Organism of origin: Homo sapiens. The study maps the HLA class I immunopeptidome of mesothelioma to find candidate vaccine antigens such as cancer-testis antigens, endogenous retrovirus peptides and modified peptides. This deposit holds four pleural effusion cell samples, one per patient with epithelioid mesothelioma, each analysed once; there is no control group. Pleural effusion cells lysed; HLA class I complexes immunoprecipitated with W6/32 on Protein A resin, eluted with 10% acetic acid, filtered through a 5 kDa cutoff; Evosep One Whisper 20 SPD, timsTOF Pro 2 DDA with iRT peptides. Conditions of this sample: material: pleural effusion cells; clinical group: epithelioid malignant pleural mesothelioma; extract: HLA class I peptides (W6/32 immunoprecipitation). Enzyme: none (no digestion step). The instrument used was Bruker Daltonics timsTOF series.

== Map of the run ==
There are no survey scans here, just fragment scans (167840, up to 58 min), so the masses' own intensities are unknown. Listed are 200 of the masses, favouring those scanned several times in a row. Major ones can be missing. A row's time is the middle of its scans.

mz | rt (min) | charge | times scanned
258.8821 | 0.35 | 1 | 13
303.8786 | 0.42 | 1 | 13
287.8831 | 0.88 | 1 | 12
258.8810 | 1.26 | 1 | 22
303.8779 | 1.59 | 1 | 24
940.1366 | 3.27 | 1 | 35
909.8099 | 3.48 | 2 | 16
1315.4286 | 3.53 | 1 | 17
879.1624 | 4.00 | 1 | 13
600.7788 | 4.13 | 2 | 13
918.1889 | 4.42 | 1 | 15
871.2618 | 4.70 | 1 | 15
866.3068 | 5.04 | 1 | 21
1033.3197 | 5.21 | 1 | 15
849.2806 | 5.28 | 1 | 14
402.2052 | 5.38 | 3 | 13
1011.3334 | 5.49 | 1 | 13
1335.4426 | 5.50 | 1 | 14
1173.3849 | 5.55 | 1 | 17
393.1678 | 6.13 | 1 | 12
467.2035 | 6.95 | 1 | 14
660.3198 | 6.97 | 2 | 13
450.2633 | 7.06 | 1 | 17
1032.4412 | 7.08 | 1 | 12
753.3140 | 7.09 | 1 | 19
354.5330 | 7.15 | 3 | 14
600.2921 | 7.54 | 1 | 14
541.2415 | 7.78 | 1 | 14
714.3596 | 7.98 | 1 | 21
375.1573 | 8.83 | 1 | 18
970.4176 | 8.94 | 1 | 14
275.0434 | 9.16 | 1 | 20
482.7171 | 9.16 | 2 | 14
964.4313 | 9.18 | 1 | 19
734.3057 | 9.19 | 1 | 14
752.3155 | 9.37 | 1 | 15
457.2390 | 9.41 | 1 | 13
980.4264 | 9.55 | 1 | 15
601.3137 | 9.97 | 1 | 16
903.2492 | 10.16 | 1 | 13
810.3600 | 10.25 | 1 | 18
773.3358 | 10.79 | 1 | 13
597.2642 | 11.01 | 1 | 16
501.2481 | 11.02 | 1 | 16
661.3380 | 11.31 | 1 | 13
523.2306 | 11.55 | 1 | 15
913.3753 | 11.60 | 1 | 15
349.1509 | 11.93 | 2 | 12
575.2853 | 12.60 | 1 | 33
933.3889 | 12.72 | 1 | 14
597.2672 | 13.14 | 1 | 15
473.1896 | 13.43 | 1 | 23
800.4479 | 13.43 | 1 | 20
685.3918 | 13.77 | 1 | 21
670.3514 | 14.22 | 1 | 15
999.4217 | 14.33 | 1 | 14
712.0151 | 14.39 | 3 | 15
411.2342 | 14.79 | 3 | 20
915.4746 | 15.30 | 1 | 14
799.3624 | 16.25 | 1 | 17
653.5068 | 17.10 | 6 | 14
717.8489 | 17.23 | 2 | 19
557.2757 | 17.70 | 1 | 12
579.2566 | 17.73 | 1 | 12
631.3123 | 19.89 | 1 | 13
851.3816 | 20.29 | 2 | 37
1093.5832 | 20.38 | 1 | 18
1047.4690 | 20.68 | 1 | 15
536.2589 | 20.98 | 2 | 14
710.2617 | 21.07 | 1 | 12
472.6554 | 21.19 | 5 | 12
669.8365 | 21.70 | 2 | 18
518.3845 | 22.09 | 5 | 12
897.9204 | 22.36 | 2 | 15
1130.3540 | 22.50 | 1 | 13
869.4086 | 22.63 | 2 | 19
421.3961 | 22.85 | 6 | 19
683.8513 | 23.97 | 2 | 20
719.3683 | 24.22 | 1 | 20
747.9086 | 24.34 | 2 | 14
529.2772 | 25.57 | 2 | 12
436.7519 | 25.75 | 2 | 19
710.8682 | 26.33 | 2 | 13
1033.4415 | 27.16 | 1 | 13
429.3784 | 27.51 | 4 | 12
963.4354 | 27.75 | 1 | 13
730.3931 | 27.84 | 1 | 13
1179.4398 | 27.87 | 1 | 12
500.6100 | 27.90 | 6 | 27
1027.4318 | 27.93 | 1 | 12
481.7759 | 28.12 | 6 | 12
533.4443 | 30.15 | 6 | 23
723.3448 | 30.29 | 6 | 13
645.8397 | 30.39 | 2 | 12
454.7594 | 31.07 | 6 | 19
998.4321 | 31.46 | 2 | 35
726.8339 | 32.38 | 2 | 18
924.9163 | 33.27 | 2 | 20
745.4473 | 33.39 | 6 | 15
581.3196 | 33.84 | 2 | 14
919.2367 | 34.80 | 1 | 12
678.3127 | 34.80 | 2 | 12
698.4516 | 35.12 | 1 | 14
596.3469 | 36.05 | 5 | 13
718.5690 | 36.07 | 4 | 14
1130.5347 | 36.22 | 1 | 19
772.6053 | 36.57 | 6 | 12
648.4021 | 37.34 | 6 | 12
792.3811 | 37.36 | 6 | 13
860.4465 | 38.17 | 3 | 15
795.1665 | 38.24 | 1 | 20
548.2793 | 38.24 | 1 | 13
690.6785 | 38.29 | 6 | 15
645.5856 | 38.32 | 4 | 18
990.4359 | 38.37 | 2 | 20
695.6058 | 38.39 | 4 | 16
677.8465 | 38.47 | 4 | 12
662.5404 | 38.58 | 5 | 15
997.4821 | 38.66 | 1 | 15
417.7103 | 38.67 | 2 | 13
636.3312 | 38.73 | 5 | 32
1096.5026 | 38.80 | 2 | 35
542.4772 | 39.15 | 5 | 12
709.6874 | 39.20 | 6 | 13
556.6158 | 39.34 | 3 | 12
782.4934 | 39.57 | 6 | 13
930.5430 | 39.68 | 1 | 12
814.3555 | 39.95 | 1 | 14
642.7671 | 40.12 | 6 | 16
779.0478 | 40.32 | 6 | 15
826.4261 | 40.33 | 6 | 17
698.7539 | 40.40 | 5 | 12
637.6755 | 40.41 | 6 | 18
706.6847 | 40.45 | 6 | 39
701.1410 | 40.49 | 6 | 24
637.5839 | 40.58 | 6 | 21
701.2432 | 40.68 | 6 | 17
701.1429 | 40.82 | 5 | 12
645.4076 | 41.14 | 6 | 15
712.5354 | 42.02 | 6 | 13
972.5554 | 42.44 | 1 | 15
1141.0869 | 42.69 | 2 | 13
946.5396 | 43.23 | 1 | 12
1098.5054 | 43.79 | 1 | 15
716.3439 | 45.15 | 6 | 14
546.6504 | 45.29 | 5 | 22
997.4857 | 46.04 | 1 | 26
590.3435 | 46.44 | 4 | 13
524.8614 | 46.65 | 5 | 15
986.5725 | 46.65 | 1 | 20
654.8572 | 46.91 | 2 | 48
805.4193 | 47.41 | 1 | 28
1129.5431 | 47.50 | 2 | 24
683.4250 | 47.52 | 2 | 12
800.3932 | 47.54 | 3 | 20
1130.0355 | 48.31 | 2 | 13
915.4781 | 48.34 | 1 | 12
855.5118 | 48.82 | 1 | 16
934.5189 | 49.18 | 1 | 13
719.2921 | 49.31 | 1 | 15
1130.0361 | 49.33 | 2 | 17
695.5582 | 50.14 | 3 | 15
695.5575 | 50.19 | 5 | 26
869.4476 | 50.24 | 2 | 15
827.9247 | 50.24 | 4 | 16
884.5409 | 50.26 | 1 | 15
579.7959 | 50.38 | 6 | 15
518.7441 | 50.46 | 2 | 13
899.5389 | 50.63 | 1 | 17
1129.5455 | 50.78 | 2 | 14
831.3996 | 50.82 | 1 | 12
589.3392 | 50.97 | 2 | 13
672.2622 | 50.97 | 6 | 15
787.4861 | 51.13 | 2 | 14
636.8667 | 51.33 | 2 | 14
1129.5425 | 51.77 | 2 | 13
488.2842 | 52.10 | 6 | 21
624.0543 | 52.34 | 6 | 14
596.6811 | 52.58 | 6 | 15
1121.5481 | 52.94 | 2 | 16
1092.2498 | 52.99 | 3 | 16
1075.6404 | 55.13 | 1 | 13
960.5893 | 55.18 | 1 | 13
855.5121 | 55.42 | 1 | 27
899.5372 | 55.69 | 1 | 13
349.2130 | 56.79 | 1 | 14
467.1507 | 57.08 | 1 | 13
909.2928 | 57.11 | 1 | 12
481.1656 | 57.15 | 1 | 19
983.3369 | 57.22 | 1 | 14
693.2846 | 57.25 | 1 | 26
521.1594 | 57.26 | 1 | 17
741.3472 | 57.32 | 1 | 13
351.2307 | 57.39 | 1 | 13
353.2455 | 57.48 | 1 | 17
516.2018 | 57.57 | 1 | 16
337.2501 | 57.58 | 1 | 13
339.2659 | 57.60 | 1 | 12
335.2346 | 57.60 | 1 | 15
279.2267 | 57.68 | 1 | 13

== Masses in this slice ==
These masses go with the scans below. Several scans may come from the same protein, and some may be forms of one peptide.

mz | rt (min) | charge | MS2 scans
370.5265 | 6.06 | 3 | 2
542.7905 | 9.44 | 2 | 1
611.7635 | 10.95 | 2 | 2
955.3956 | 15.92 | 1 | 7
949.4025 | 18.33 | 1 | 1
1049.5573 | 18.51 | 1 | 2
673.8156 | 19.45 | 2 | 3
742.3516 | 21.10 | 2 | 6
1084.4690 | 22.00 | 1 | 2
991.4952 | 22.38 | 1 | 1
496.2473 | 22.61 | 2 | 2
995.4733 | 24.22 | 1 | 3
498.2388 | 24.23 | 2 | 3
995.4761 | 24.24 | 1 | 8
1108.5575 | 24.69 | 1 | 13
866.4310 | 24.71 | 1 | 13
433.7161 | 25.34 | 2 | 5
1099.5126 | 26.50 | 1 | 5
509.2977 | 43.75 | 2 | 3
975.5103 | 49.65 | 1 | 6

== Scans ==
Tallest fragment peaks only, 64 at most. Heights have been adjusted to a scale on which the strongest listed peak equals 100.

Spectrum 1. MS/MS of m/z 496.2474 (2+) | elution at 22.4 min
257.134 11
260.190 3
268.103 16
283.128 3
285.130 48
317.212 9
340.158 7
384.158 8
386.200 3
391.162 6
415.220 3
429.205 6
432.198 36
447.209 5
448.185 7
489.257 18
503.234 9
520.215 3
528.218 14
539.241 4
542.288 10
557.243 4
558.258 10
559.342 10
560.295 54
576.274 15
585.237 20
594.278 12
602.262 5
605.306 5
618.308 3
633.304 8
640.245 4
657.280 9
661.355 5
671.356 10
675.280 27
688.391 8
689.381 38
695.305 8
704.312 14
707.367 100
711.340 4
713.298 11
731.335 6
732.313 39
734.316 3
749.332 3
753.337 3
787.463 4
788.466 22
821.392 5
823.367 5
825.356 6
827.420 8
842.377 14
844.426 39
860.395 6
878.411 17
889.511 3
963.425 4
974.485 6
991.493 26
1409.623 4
Assigned peaks: 260.190 is y2; 317.212 is y3; 489.257 is y5; 560.295 is y6; 707.367 is y7; 844.426 is y8; 285.130 is b2; 432.198 is b3; 503.234 is b4; 675.280 is b6; 732.313 is b7; 860.395 is b8; 415.220 is y4-NH3; 542.288 is y6-H2O; 657.280 is b6-H2O; 842.377 is b8-H2O; 257.134 is a2; 704.312 is a7; 991.493 is p; 391.162 is internal FAGD
Hits:
1. FHFAGDGKL, 0.99
Protein: Integrin beta-2 (ITGB2, P05107) (or a close relative)

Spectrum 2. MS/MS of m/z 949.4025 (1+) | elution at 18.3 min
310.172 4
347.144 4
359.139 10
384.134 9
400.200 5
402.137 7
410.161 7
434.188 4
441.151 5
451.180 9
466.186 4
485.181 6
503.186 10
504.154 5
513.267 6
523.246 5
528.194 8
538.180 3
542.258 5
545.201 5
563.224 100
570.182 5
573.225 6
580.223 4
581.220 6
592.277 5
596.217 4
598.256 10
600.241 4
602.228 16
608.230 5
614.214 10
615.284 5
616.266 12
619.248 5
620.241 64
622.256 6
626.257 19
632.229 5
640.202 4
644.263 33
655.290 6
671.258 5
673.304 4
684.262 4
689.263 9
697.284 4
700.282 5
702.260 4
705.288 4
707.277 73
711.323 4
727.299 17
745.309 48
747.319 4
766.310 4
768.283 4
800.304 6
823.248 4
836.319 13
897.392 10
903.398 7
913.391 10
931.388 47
Assigned peaks: 466.186 is y4; 563.224 is y5; 620.241 is y6; 707.277 is y7; 836.319 is y8; 644.263 is b7; 745.309 is b8; 545.201 is y5-H2O; 602.228 is y6-H2O; 689.263 is y7-H2O; 523.246 is b6-H2O; 626.257 is b7-H2O; 727.299 is b8-H2O; 616.266 is a7; 931.388 is p-H2O; 359.139 is internal PGCT
Hits:
1. IESGPGCTW, 0.99
Protein: Integrin beta-2 (ITGB2, P05107)

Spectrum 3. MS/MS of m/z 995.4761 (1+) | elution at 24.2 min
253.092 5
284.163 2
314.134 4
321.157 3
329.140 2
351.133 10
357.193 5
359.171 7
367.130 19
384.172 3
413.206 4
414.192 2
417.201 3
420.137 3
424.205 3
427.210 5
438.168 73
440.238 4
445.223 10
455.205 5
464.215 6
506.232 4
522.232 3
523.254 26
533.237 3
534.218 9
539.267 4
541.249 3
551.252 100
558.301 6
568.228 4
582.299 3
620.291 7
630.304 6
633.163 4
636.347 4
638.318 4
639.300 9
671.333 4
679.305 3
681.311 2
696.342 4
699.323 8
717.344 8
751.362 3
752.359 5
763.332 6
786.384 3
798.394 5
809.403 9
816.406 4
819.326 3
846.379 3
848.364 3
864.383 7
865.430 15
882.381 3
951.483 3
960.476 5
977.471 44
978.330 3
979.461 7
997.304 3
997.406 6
Assigned peaks: 445.223 is y4; 558.301 is y5; 253.092 is b2; 367.130 is b3; 438.168 is b4; 551.252 is b5; 763.332 is b7; 864.383 is b8; 427.210 is y4-H2O; 533.237 is b5-H2O; 534.218 is b5-NH3; 630.304 is b6-H2O; 846.379 is b8-H2O; 523.254 is a5; 977.471 is p-H2O; 314.134 is internal PDT
Hits:
1. DHNALPDTL, 0.99
Protein: Integrin beta-2 (ITGB2, P05107)

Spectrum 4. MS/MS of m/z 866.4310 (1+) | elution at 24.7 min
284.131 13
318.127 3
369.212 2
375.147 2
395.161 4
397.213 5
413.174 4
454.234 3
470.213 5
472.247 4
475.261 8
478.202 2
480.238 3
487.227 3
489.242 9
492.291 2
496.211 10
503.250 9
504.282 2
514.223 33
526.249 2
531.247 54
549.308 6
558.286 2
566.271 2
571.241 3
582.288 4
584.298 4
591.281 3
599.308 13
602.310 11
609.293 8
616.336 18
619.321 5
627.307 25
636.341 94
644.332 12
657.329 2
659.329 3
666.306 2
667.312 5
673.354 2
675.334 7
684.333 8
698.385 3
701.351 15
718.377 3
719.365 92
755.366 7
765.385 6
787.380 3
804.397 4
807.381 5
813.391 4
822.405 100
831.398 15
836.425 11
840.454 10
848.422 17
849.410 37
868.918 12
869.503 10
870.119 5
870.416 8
Assigned peaks: 492.291 is y4; 549.308 is y5; 636.341 is y6; 765.385 is y7; 318.127 is b3; 375.147 is b4; 531.247 is b5; 644.332 is b6; 701.351 is b7; 475.261 is y4-NH3; 619.321 is y6-NH3; 514.223 is b5-NH3; 627.307 is b6-NH3; 684.333 is b7-NH3; 503.250 is a5; 616.336 is a6; 673.354 is a7; 848.422 is p-H2O; 849.410 is p-NH3
Hits:
1. TESGRIGF, 0.99
Protein: Integrin beta-2 (ITGB2, P05107)

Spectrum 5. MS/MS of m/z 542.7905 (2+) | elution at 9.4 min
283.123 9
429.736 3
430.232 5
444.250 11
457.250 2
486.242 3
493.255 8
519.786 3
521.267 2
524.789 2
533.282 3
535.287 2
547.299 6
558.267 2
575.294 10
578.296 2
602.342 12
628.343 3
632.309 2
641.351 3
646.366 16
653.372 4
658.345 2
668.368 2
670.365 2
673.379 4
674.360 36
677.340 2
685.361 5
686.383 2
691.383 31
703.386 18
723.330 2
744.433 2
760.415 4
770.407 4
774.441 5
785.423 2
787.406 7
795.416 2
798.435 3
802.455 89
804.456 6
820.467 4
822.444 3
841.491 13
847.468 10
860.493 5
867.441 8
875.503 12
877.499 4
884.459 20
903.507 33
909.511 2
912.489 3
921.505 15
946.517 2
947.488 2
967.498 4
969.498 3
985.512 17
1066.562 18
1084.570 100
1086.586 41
Assigned peaks: 283.123 is y2; 884.459 is y7; 985.512 is y8; 493.255 is y8 2+; 444.250 is b4; 575.294 is b5; 674.360 is b6; 802.455 is b7; 903.507 is b8; 867.441 is y7-NH3; 967.498 is y8-H2O; 558.267 is b5-NH3; 785.423 is b7-NH3; 547.299 is a5; 646.366 is a6; 875.503 is a8; 1084.570 is p
Hits:
1. VTSRMVKTY, 0.99
Protein: Integrin beta-2 (ITGB2, P05107)

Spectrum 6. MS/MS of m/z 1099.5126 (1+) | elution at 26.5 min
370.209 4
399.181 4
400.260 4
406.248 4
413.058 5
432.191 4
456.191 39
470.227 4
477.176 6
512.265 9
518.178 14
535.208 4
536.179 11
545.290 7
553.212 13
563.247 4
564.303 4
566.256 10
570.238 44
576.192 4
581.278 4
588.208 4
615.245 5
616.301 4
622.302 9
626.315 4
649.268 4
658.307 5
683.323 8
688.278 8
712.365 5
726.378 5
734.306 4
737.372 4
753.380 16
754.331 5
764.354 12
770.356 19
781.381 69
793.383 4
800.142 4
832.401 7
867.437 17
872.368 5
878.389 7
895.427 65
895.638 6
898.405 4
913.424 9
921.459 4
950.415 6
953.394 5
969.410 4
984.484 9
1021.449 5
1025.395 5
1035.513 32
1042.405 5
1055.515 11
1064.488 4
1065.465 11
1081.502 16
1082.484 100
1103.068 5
Assigned peaks: 456.191 is y3; 570.238 is y4; 683.323 is y5; 770.356 is y6; 984.484 is y8; 781.381 is b7; 895.427 is b8; 553.212 is y4-NH3; 399.181 is b4-H2O; 512.265 is b5-H2O; 626.315 is b6-H2O; 764.354 is b7-NH3; 878.389 is b8-NH3; 753.380 is a7; 867.437 is a8; 1081.502 is p-H2O; 1082.484 is p-NH3
Hits:
1. DTISINHNW, 0.99
Protein: 2-oxoglutarate and iron-dependent oxygenase JMJD4 (JMJD4, Q9H9V9)

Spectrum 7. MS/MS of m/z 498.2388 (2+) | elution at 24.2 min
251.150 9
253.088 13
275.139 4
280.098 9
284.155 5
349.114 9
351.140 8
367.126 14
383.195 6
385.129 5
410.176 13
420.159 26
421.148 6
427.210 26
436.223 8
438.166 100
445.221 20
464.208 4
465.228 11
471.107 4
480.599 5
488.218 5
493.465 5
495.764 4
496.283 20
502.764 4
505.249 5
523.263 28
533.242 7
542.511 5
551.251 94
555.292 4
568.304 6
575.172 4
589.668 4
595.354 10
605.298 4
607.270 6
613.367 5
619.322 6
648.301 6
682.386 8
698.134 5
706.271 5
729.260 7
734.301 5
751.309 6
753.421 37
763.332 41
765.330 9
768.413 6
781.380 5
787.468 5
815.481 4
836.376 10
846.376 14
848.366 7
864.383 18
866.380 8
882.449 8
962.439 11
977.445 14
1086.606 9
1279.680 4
The same neutral mass as scan 3, at another charge and at about the same time. Recurring here: scan 3's b2, b3, b4, b5, b7, b8 and y4.
Assigned peaks: 445.221 is y4; 253.088 is b2; 367.126 is b3; 438.166 is b4; 551.251 is b5; 648.301 is b6; 763.332 is b7; 864.383 is b8; 427.210 is y4-H2O; 349.114 is b3-H2O; 420.159 is b4-H2O; 421.148 is b4-NH3; 533.242 is b5-H2O; 846.376 is b8-H2O; 410.176 is a4; 836.376 is a8; 436.223 is internal HNAL
Hits:
1. DHNALPDTL, 0.99
Protein: Integrin beta-2 (ITGB2, P05107)
Another precursor seems to contribute: NEASVLHNL, 2+, precursor 498.75. Ions: 383.195 is y3; 496.283 is y4; 595.354 is y5; 682.386 is y6; 753.421 is y7; 882.449 is y8

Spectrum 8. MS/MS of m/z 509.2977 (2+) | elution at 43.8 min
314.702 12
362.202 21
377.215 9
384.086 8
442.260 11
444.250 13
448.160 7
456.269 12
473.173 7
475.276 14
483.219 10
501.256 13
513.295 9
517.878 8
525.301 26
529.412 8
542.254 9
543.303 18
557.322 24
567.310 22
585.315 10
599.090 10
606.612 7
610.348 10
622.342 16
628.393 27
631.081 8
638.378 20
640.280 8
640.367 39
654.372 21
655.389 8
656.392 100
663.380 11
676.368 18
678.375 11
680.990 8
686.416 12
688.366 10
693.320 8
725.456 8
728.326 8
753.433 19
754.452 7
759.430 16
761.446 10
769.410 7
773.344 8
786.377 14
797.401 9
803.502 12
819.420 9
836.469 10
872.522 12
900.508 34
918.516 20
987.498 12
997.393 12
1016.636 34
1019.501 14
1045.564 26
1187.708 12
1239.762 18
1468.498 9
Assigned peaks: 362.202 is y3; 475.276 is y4; 803.502 is y7; 918.516 is y8; 444.250 is b4; 543.303 is b5; 656.392 is b6; 753.433 is b7; 377.215 is b7 2+; 900.508 is b8; 525.301 is b5-H2O; 638.378 is b6-H2O; 442.260 is b8-NH3 2+; 628.393 is a6; 872.522 is a8
Hits:
1. VDKTVLPFV, 0.95
Protein: Integrin beta-2 (ITGB2, P05107) (or a close relative)

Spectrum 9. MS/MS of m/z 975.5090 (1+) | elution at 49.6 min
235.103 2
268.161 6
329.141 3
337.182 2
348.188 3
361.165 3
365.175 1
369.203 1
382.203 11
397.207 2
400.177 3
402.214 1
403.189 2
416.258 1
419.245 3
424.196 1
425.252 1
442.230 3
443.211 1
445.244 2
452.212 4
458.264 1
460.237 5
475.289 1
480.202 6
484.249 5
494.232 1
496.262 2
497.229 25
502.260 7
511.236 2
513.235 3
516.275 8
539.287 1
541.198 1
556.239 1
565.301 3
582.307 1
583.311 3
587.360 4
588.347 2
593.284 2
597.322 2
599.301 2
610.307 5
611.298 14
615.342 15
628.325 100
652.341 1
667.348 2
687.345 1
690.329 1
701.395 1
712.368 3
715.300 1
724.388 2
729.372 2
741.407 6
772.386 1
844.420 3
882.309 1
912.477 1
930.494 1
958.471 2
Assigned peaks: 361.165 is y3; 460.237 is y4; 628.325 is y6; 741.407 is y7; 235.103 is b2; 348.188 is b3; 445.244 is b4; 516.275 is b5; 615.342 is b6; 729.372 is b7; 844.420 is b8; 442.230 is y4-H2O; 443.211 is y4-NH3; 610.307 is y6-H2O; 611.298 is y6-NH3; 724.388 is y7-NH3; 597.322 is b6-H2O; 712.368 is b7-NH3; 701.395 is a7; 958.471 is p-NH3; 268.161 is internal PAV; 329.141 is internal VND; 382.203 is internal PAVN; 400.177 is internal AVND; 497.229 is internal PAVND
Hits:
1. SFIPAVNDL, 0.99
Protein: HAUS augmin-like complex subunit 1 (HAUS1, Q96CS2)

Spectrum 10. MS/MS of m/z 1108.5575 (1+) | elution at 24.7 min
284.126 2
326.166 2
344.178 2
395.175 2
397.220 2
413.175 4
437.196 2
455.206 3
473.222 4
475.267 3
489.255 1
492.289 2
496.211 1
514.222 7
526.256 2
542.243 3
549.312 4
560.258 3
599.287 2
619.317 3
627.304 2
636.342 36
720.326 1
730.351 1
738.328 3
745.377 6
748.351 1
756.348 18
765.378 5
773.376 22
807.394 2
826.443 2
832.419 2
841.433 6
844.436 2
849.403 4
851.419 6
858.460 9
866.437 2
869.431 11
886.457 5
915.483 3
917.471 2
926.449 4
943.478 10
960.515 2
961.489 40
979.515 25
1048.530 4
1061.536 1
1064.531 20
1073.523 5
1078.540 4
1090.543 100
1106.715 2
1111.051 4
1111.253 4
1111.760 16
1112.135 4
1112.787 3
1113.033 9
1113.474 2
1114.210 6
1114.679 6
Relative to scan 4, this peptide measures about 242.13 Da heavier. Shared peaks include that scan's y4, y5, y6 and y7. Shifted by that mass: that scan's b3 to 560.258 (b5 here), b5 to 773.376 (b7 here), b6 to 886.457 (b8 here), b7 to 943.478 (b9 here).
Assigned peaks: 492.289 is y4; 549.312 is y5; 636.342 is y6; 765.378 is y7; 866.437 is y8; 979.515 is y9; 344.178 is b3; 473.222 is b4; 560.258 is b5; 773.376 is b7; 886.457 is b8; 943.478 is b9; 619.317 is y6-NH3; 748.351 is y7-NH3; 849.403 is y8-NH3; 542.243 is b5-H2O; 756.348 is b7-NH3; 869.431 is b8-NH3; 926.449 is b9-NH3; 745.377 is a7; 858.460 is a8; 915.483 is a9; 1090.543 is p-H2O
Hits:
1. EITESGRIGF, 0.99
Protein: Integrin beta-2 (ITGB2, P05107)

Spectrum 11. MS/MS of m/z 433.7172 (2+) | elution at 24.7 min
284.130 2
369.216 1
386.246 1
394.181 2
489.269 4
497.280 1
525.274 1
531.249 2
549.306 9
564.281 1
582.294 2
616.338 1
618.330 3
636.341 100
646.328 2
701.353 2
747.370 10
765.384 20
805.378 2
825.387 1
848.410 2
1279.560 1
The same neutral mass as scan 4, in a different charge state and at about the same time. The peaks in common include scan 4's b5, b7, y5, y6 and y7.
Assigned peaks: 549.306 is y5; 636.341 is y6; 765.384 is y7; 531.249 is b5; 701.353 is b7; 618.330 is y6-H2O; 747.370 is y7-H2O
Hits:
1. TESGRIGF, 0.99
Protein: Integrin beta-2 (ITGB2, P05107)

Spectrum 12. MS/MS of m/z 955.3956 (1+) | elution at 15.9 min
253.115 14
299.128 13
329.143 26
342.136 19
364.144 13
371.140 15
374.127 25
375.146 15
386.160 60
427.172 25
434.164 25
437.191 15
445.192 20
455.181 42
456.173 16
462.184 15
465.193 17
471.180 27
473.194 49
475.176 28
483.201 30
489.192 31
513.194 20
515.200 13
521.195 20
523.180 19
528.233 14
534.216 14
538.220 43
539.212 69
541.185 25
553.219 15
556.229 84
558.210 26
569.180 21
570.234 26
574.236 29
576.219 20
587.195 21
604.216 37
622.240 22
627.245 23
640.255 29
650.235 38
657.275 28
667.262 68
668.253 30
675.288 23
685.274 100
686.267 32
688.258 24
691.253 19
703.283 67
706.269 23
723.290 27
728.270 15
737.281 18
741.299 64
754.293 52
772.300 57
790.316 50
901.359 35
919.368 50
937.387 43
Assigned peaks: 253.115 is y2; 483.201 is y4; 570.234 is y5; 627.245 is y6; 741.299 is y7; 329.143 is b3; 386.160 is b4; 473.194 is b5; 574.236 is b6; 703.283 is b7; 790.316 is b8; 364.144 is y3-H2O; 465.193 is y4-H2O; 723.290 is y7-H2O; 455.181 is b5-H2O; 456.173 is b5-NH3; 556.229 is b6-H2O; 685.274 is b7-H2O; 686.267 is b7-NH3; 772.300 is b8-H2O; 445.192 is a5; 675.288 is a7; 937.387 is p-H2O; 375.146 is internal GSTE
Hits:
1. DVNGSTESF, 0.99
Protein: Protein FAM91A1 (FAM91A1, Q658Y4)

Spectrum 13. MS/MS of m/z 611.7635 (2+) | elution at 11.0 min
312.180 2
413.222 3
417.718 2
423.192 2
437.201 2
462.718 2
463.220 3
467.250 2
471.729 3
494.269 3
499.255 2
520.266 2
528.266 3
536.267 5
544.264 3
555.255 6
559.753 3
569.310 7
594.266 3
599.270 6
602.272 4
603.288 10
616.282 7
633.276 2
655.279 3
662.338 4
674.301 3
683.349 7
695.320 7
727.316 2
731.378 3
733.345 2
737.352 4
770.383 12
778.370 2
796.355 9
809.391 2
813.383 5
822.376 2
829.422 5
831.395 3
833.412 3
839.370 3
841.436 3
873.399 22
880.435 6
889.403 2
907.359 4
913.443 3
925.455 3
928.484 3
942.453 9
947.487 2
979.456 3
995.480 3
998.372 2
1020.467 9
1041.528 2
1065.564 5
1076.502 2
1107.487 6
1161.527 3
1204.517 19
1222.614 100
Assigned peaks: 312.180 is y2; 413.222 is y3; 569.310 is y5; 683.349 is y6; 770.383 is y7; 873.399 is y8; 437.201 is y8 2+; 1020.467 is y9; 1107.487 is y10; 494.269 is y4-H2O
Hits:
1. DSFCSNGVTHR, 0.99
Protein: Integrin beta-2 (ITGB2, P05107)

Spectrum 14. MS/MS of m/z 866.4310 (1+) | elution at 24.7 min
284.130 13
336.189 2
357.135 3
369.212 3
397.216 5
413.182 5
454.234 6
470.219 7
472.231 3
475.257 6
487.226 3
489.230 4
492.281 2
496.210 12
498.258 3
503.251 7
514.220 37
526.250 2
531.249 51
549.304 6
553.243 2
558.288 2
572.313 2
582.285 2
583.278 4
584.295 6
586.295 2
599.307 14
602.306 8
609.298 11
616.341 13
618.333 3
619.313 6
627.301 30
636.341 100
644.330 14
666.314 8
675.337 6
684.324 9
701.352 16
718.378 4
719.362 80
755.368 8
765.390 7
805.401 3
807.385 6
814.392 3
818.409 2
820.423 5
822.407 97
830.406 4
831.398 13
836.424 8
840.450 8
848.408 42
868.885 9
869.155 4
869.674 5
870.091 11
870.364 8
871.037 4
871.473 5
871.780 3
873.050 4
The same precursor as scan 4 and at about the same time. Recurring here: that scan's b5, b6, b7, y5, y6 and y7.
Assigned peaks: 336.189 is y3; 549.304 is y5; 636.341 is y6; 765.390 is y7; 531.249 is b5; 644.330 is b6; 701.352 is b7; 475.257 is y4-NH3; 618.333 is y6-H2O; 619.313 is y6-NH3; 357.135 is b4-H2O; 514.220 is b5-NH3; 627.301 is b6-NH3; 684.324 is b7-NH3; 503.251 is a5; 616.341 is a6; 848.408 is p-H2O
Hits:
1. TESGRIGF, 0.99
Protein: Integrin beta-2 (ITGB2, P05107)

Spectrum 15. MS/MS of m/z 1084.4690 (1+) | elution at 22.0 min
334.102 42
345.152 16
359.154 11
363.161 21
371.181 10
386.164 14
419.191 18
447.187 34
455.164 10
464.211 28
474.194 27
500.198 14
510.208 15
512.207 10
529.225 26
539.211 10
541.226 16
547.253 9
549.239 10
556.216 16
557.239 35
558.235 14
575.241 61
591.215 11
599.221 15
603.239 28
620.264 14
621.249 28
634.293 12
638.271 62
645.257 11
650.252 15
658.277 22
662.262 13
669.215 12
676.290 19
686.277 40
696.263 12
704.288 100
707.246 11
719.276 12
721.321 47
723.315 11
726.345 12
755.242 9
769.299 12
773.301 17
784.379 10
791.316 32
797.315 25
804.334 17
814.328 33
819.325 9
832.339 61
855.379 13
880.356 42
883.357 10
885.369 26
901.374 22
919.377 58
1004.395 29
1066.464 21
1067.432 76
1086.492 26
Assigned peaks: 510.208 is y4; 638.271 is y5; 334.102 is b3; 447.187 is b4; 575.241 is b5; 704.288 is b6; 832.339 is b7; 919.377 is b8; 363.161 is y3-H2O; 620.264 is y5-H2O; 621.249 is y5-NH3; 557.239 is b5-H2O; 686.277 is b6-H2O; 814.328 is b7-H2O; 901.374 is b8-H2O; 419.191 is a4; 547.253 is a5; 676.290 is a6; 804.334 is a7; 1067.432 is p-NH3; 345.152 is internal CIQ; 386.164 is internal QEQ; 474.194 is internal ECIQ; 558.235 is b5-H2O isotope
Hits:
1. TECIQEQSF, 0.90
Protein: Integrin beta-2 (ITGB2, P05107)

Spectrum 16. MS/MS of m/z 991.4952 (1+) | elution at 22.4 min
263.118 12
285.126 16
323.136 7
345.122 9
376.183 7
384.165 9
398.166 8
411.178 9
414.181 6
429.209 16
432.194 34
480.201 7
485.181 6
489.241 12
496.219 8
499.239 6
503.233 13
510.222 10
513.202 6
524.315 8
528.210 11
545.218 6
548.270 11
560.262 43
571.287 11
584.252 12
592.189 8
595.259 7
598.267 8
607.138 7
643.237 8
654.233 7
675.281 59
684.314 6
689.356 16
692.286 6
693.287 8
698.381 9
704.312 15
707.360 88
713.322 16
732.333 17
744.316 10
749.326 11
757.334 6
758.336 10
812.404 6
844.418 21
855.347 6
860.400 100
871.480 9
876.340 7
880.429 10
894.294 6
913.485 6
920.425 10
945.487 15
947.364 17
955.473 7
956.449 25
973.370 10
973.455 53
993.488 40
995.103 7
The same neutral mass as scan 1, at another charge and at about the same time. Shared peaks include scan 1's b2, b3, b4, b6, b8, y7 and y8.
Assigned peaks: 489.241 is y5; 707.360 is y7; 844.418 is y8; 285.126 is b2; 432.194 is b3; 503.233 is b4; 560.262 is b5; 675.281 is b6; 860.400 is b8; 689.356 is y7-H2O; 973.455 is p-H2O
Hits:
1. FHFAGDGKL, 0.99
Protein: Integrin beta-2 (ITGB2, P05107) (or a close relative)

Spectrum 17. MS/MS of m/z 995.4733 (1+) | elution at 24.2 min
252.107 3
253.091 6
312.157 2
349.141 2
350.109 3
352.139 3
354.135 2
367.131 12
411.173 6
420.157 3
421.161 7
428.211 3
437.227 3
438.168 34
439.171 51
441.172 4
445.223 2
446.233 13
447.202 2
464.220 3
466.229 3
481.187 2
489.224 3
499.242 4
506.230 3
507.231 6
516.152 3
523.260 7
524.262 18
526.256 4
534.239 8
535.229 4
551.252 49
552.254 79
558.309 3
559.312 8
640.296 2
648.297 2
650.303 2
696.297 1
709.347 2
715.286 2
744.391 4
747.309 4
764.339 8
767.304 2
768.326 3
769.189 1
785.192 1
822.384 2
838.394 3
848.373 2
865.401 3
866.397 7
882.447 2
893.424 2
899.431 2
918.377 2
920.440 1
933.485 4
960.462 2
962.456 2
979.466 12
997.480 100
The same precursor as scan 3 and at about the same time. Recurring here: scan 3's b2, b3, b4, b5, y4 and y5.
Assigned peaks: 445.223 is y4; 558.309 is y5; 253.091 is b2; 367.131 is b3; 438.168 is b4; 551.252 is b5; 648.297 is b6; 420.157 is b4-H2O; 523.260 is a5
Hits:
1. DHNALPDTL, 0.99
Protein: Integrin beta-2 (ITGB2, P05107)

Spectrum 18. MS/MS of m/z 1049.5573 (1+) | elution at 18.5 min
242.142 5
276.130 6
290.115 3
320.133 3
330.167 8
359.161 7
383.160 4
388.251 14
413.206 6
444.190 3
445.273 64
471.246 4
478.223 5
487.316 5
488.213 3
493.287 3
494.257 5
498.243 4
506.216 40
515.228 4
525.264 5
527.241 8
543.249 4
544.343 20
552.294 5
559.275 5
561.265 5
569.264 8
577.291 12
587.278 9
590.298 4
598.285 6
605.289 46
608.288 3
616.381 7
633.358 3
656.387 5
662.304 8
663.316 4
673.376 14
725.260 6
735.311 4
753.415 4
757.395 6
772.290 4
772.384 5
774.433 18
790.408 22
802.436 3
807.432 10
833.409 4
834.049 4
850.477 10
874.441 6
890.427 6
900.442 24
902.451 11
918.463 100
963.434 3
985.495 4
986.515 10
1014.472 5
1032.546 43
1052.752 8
Assigned peaks: 388.251 is y3; 445.273 is y4; 544.343 is y5; 673.376 is y6; 774.433 is y7; 276.130 is b2; 506.216 is b4; 605.289 is b5; 662.304 is b6; 790.408 is b7; 918.463 is b8; 757.395 is y7-NH3; 488.213 is b4-H2O; 587.278 is b5-H2O; 772.384 is b7-H2O; 900.442 is b8-H2O; 478.223 is a4; 577.291 is a5; 1032.546 is p-NH3; 330.167 is internal TEV; 663.316 is b6 isotope
Hits:
1. FQTEVGKQL, 0.99
Protein: Integrin beta-2 (ITGB2, P05107)

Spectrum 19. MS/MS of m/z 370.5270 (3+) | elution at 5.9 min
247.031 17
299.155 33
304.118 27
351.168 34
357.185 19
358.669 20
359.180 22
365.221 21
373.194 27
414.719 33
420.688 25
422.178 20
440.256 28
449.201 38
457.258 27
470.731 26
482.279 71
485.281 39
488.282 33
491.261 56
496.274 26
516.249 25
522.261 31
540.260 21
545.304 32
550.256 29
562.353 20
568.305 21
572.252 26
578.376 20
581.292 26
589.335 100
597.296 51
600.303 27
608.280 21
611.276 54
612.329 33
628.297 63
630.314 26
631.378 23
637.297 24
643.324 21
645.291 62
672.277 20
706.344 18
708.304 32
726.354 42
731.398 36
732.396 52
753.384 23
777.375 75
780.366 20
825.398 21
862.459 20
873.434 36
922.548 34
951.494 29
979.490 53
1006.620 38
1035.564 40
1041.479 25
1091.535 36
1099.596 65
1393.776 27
Assigned peaks: 482.279 is y4; 597.296 is y5; 299.155 is y5 2+; 726.354 is y6; 825.398 is y7; 491.261 is y8 2+; 628.297 is b5; 611.276 is b5-NH3; 600.303 is a5
Hits:
1. QRVEDGHRL, 0.99
Protein: Protein kinase C and casein kinase substrate in neurons protein 3 (PACSIN3, Q9UKS6)

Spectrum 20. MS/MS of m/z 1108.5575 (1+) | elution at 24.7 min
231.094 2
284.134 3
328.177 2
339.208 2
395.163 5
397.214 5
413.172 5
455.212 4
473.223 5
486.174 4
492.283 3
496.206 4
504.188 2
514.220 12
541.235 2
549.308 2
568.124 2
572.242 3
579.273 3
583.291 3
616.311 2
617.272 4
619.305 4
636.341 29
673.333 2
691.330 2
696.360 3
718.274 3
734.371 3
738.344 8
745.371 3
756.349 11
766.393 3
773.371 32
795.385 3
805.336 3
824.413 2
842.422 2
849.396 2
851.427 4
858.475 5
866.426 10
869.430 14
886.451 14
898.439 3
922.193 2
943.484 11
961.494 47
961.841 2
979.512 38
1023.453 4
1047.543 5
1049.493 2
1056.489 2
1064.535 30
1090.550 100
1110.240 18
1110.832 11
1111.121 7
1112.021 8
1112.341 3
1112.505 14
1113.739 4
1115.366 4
Same precursor as scan 10 and at about the same time. Recurring here: that scan's b7, b8, b9, y4, y5, y6, y8 and y9.
Assigned peaks: 492.283 is y4; 549.308 is y5; 636.341 is y6; 866.426 is y8; 979.512 is y9; 473.223 is b4; 617.272 is b6; 773.371 is b7; 886.451 is b8; 943.484 is b9; 619.305 is y6-NH3; 849.396 is y8-NH3; 961.494 is y9-H2O; 756.349 is b7-NH3; 869.430 is b8-NH3; 745.371 is a7; 1090.550 is p-H2O; 231.094 is internal TE
Hits:
1. EITESGRIGF, 0.99
Protein: Integrin beta-2 (ITGB2, P05107)

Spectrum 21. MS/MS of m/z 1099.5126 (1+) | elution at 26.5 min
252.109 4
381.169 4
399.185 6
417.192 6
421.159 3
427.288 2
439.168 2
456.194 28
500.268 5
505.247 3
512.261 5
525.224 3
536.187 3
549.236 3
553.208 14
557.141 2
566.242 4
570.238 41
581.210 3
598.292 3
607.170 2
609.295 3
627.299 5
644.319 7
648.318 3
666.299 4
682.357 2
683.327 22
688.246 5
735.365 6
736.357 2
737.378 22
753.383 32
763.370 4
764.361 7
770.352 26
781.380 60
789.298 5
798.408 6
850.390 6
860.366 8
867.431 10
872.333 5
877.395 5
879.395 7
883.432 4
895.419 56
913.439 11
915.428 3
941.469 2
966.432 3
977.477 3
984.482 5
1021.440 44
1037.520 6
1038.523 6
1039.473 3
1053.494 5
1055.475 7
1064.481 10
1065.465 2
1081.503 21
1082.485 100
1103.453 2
Same precursor as scan 6 and at about the same time. Shared peaks include scan 6's b7, b8, y3, y4, y5, y6 and y8.
Assigned peaks: 456.194 is y3; 570.238 is y4; 683.327 is y5; 770.352 is y6; 883.432 is y7; 984.482 is y8; 417.192 is b4; 644.319 is b6; 781.380 is b7; 895.419 is b8; 553.208 is y4-NH3; 666.299 is y5-NH3; 399.185 is b4-H2O; 512.261 is b5-H2O; 627.299 is b6-NH3; 763.370 is b7-H2O; 764.361 is b7-NH3; 753.383 is a7; 867.431 is a8; 1081.503 is p-H2O; 1082.485 is p-NH3; 252.109 is internal NH
Hits:
1. DTISINHNW, 0.99
Protein: 2-oxoglutarate and iron-dependent oxygenase JMJD4 (JMJD4, Q9H9V9)

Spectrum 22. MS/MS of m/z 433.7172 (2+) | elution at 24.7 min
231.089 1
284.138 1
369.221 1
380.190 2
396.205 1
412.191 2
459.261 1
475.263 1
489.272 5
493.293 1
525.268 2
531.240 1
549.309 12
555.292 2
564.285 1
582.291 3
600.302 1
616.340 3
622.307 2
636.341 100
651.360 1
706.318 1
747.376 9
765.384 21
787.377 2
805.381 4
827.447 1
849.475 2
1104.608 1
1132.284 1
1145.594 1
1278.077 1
Same precursor as scan 11 and at about the same time. Recurring here: scan 11's b5, y5, y6 and y7.
Assigned peaks: 549.309 is y5; 636.341 is y6; 765.384 is y7; 531.240 is b5; 475.263 is y4-NH3; 747.376 is y7-H2O
Hits:
1. TESGRIGF, 0.99
Protein: Integrin beta-2 (ITGB2, P05107)

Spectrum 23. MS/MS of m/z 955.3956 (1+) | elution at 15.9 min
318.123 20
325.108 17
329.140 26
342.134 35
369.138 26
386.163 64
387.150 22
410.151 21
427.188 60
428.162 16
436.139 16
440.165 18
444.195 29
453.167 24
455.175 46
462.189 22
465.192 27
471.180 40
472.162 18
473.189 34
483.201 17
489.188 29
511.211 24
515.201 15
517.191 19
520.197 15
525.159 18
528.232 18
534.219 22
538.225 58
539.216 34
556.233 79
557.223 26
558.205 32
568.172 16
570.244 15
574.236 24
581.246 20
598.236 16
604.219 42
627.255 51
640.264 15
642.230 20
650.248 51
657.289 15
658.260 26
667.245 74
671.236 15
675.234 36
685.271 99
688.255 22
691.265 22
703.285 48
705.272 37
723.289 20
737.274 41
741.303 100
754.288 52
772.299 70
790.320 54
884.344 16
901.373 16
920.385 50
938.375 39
Same precursor as scan 12 and at about the same time. The peaks in common include scan 12's b5, b6, b7, b8, y4, y5, y6 and y7.
Assigned peaks: 483.201 is y4; 570.244 is y5; 627.255 is y6; 741.303 is y7; 329.140 is b3; 386.163 is b4; 473.189 is b5; 574.236 is b6; 703.285 is b7; 790.320 is b8; 465.192 is y4-H2O; 723.289 is y7-H2O; 369.138 is b4-NH3; 455.175 is b5-H2O; 556.233 is b6-H2O; 557.223 is b6-NH3; 685.271 is b7-H2O; 772.299 is b8-H2O; 938.375 is p-NH3; 318.123 is internal STE
Hits:
1. DVNGSTESF, 0.99
Protein: Protein FAM91A1 (FAM91A1, Q658Y4)

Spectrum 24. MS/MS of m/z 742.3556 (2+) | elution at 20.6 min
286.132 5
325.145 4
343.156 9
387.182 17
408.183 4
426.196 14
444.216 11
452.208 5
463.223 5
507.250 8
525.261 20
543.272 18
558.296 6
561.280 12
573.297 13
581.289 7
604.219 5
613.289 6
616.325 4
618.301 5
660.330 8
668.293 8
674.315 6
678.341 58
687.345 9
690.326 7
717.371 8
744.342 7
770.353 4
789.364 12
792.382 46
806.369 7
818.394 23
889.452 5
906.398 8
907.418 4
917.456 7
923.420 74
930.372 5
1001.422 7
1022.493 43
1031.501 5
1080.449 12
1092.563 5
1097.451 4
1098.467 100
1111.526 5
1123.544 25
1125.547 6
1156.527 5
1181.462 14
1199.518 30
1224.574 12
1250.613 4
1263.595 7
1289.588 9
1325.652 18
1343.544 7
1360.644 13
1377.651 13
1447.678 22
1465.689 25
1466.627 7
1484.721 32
Assigned peaks: 581.289 is y5; 678.341 is y6; 792.382 is y7; 923.420 is y8; 1022.493 is y9; 1123.544 is y10; 1224.574 is y11; 1325.652 is y12; 561.280 is b6; 806.369 is b8; 1031.501 is b10; 660.330 is y6-H2O; 906.398 is y8-NH3; 690.326 is y13-NH3 2+; 343.156 is b4-H2O; 444.216 is b5-H2O; 543.272 is b6-H2O; 674.315 is b7-H2O; 507.250 is b10-H2O 2+; 1360.644 is b13-H2O; 573.297 is internal PKFAE
Hits:
1. SATTTVMNPKFAES, 0.99
Protein: Integrin beta-2 (ITGB2, P05107)

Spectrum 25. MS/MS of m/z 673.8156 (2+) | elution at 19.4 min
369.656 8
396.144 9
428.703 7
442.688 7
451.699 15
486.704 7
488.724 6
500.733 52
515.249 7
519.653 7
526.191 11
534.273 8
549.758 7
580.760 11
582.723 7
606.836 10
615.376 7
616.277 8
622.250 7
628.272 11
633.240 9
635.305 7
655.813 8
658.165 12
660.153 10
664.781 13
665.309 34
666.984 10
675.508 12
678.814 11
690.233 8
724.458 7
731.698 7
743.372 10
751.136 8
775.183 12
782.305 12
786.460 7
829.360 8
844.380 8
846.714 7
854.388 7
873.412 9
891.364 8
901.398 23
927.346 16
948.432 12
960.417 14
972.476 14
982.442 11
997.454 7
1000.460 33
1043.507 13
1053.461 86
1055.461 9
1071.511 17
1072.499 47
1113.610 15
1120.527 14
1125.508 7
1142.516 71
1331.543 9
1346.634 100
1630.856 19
Assigned peaks: 901.398 is b7; 1000.460 is b8; 500.733 is b8 2+; 1071.511 is b9; 1142.516 is b10; 1072.499 is y9-NH3; 442.688 is b7-NH3 2+; 982.442 is b8-H2O; 1053.461 is b9-H2O; 1125.508 is b10-NH3; 972.476 is a8; 1043.507 is a9; 665.309 is p-NH3 2+; 1346.634 is p; 515.249 is internal RETQ
Hits:
1. QEERETQVAAW, 0.70
2. other, 0.30
Protein: HAUS augmin-like complex subunit 1 (HAUS1, Q96CS2), if the peptide is right

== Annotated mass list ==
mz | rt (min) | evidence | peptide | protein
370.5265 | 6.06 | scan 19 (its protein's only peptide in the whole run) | QRVEDGHRL | PACSIN3 (rests on one peptide)
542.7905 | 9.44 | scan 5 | VTSRMVKTY | ITGB2
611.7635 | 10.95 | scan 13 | DSFCSNGVTHR | ITGB2
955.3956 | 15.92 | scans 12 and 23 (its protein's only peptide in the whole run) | DVNGSTESF | FAM91A1 (rests on one peptide)
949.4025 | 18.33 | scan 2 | IESGPGCTW | ITGB2
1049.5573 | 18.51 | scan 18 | FQTEVGKQL | ITGB2
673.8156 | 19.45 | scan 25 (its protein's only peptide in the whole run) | QEERETQVAAW (uncertain) | HAUS1, if the peptide is right (rests on one peptide)
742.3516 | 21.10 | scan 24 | SATTTVMNPKFAES | ITGB2
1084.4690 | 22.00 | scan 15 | TECIQEQSF | ITGB2
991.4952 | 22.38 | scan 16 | FHFAGDGKL | ITGB2 (or a close relative)
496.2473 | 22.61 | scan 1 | FHFAGDGKL | ITGB2 (or a close relative)
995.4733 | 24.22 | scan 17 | DHNALPDTL | ITGB2
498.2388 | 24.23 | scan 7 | DHNALPDTL | ITGB2
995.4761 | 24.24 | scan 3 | DHNALPDTL | ITGB2
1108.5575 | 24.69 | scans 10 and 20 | EITESGRIGF | ITGB2
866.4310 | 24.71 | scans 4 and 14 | TESGRIGF | ITGB2
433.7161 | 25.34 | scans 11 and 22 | TESGRIGF | ITGB2
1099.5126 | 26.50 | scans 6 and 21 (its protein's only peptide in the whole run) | DTISINHNW | JMJD4 (rests on one peptide)
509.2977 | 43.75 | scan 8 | VDKTVLPFV | ITGB2 (or a close relative)
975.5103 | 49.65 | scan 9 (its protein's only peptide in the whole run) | SFIPAVNDL | HAUS1 (rests on one peptide)

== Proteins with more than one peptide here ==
- Scans 1, 2, 3, 4, 5, 7, 8, 10, 11, 13, 14, 15, 16, 17, 18, 20, 22 and 24: 11 peptides of Integrin beta-2 (ITGB2, P05107). These scans cover residues 37-45, 159-168, 172-180, 217-225, 267-275, 322-330, 370-378, 383-393, 418-426 and 756-769 of its 769 residues. 2 of the peptides could also come from a close relative.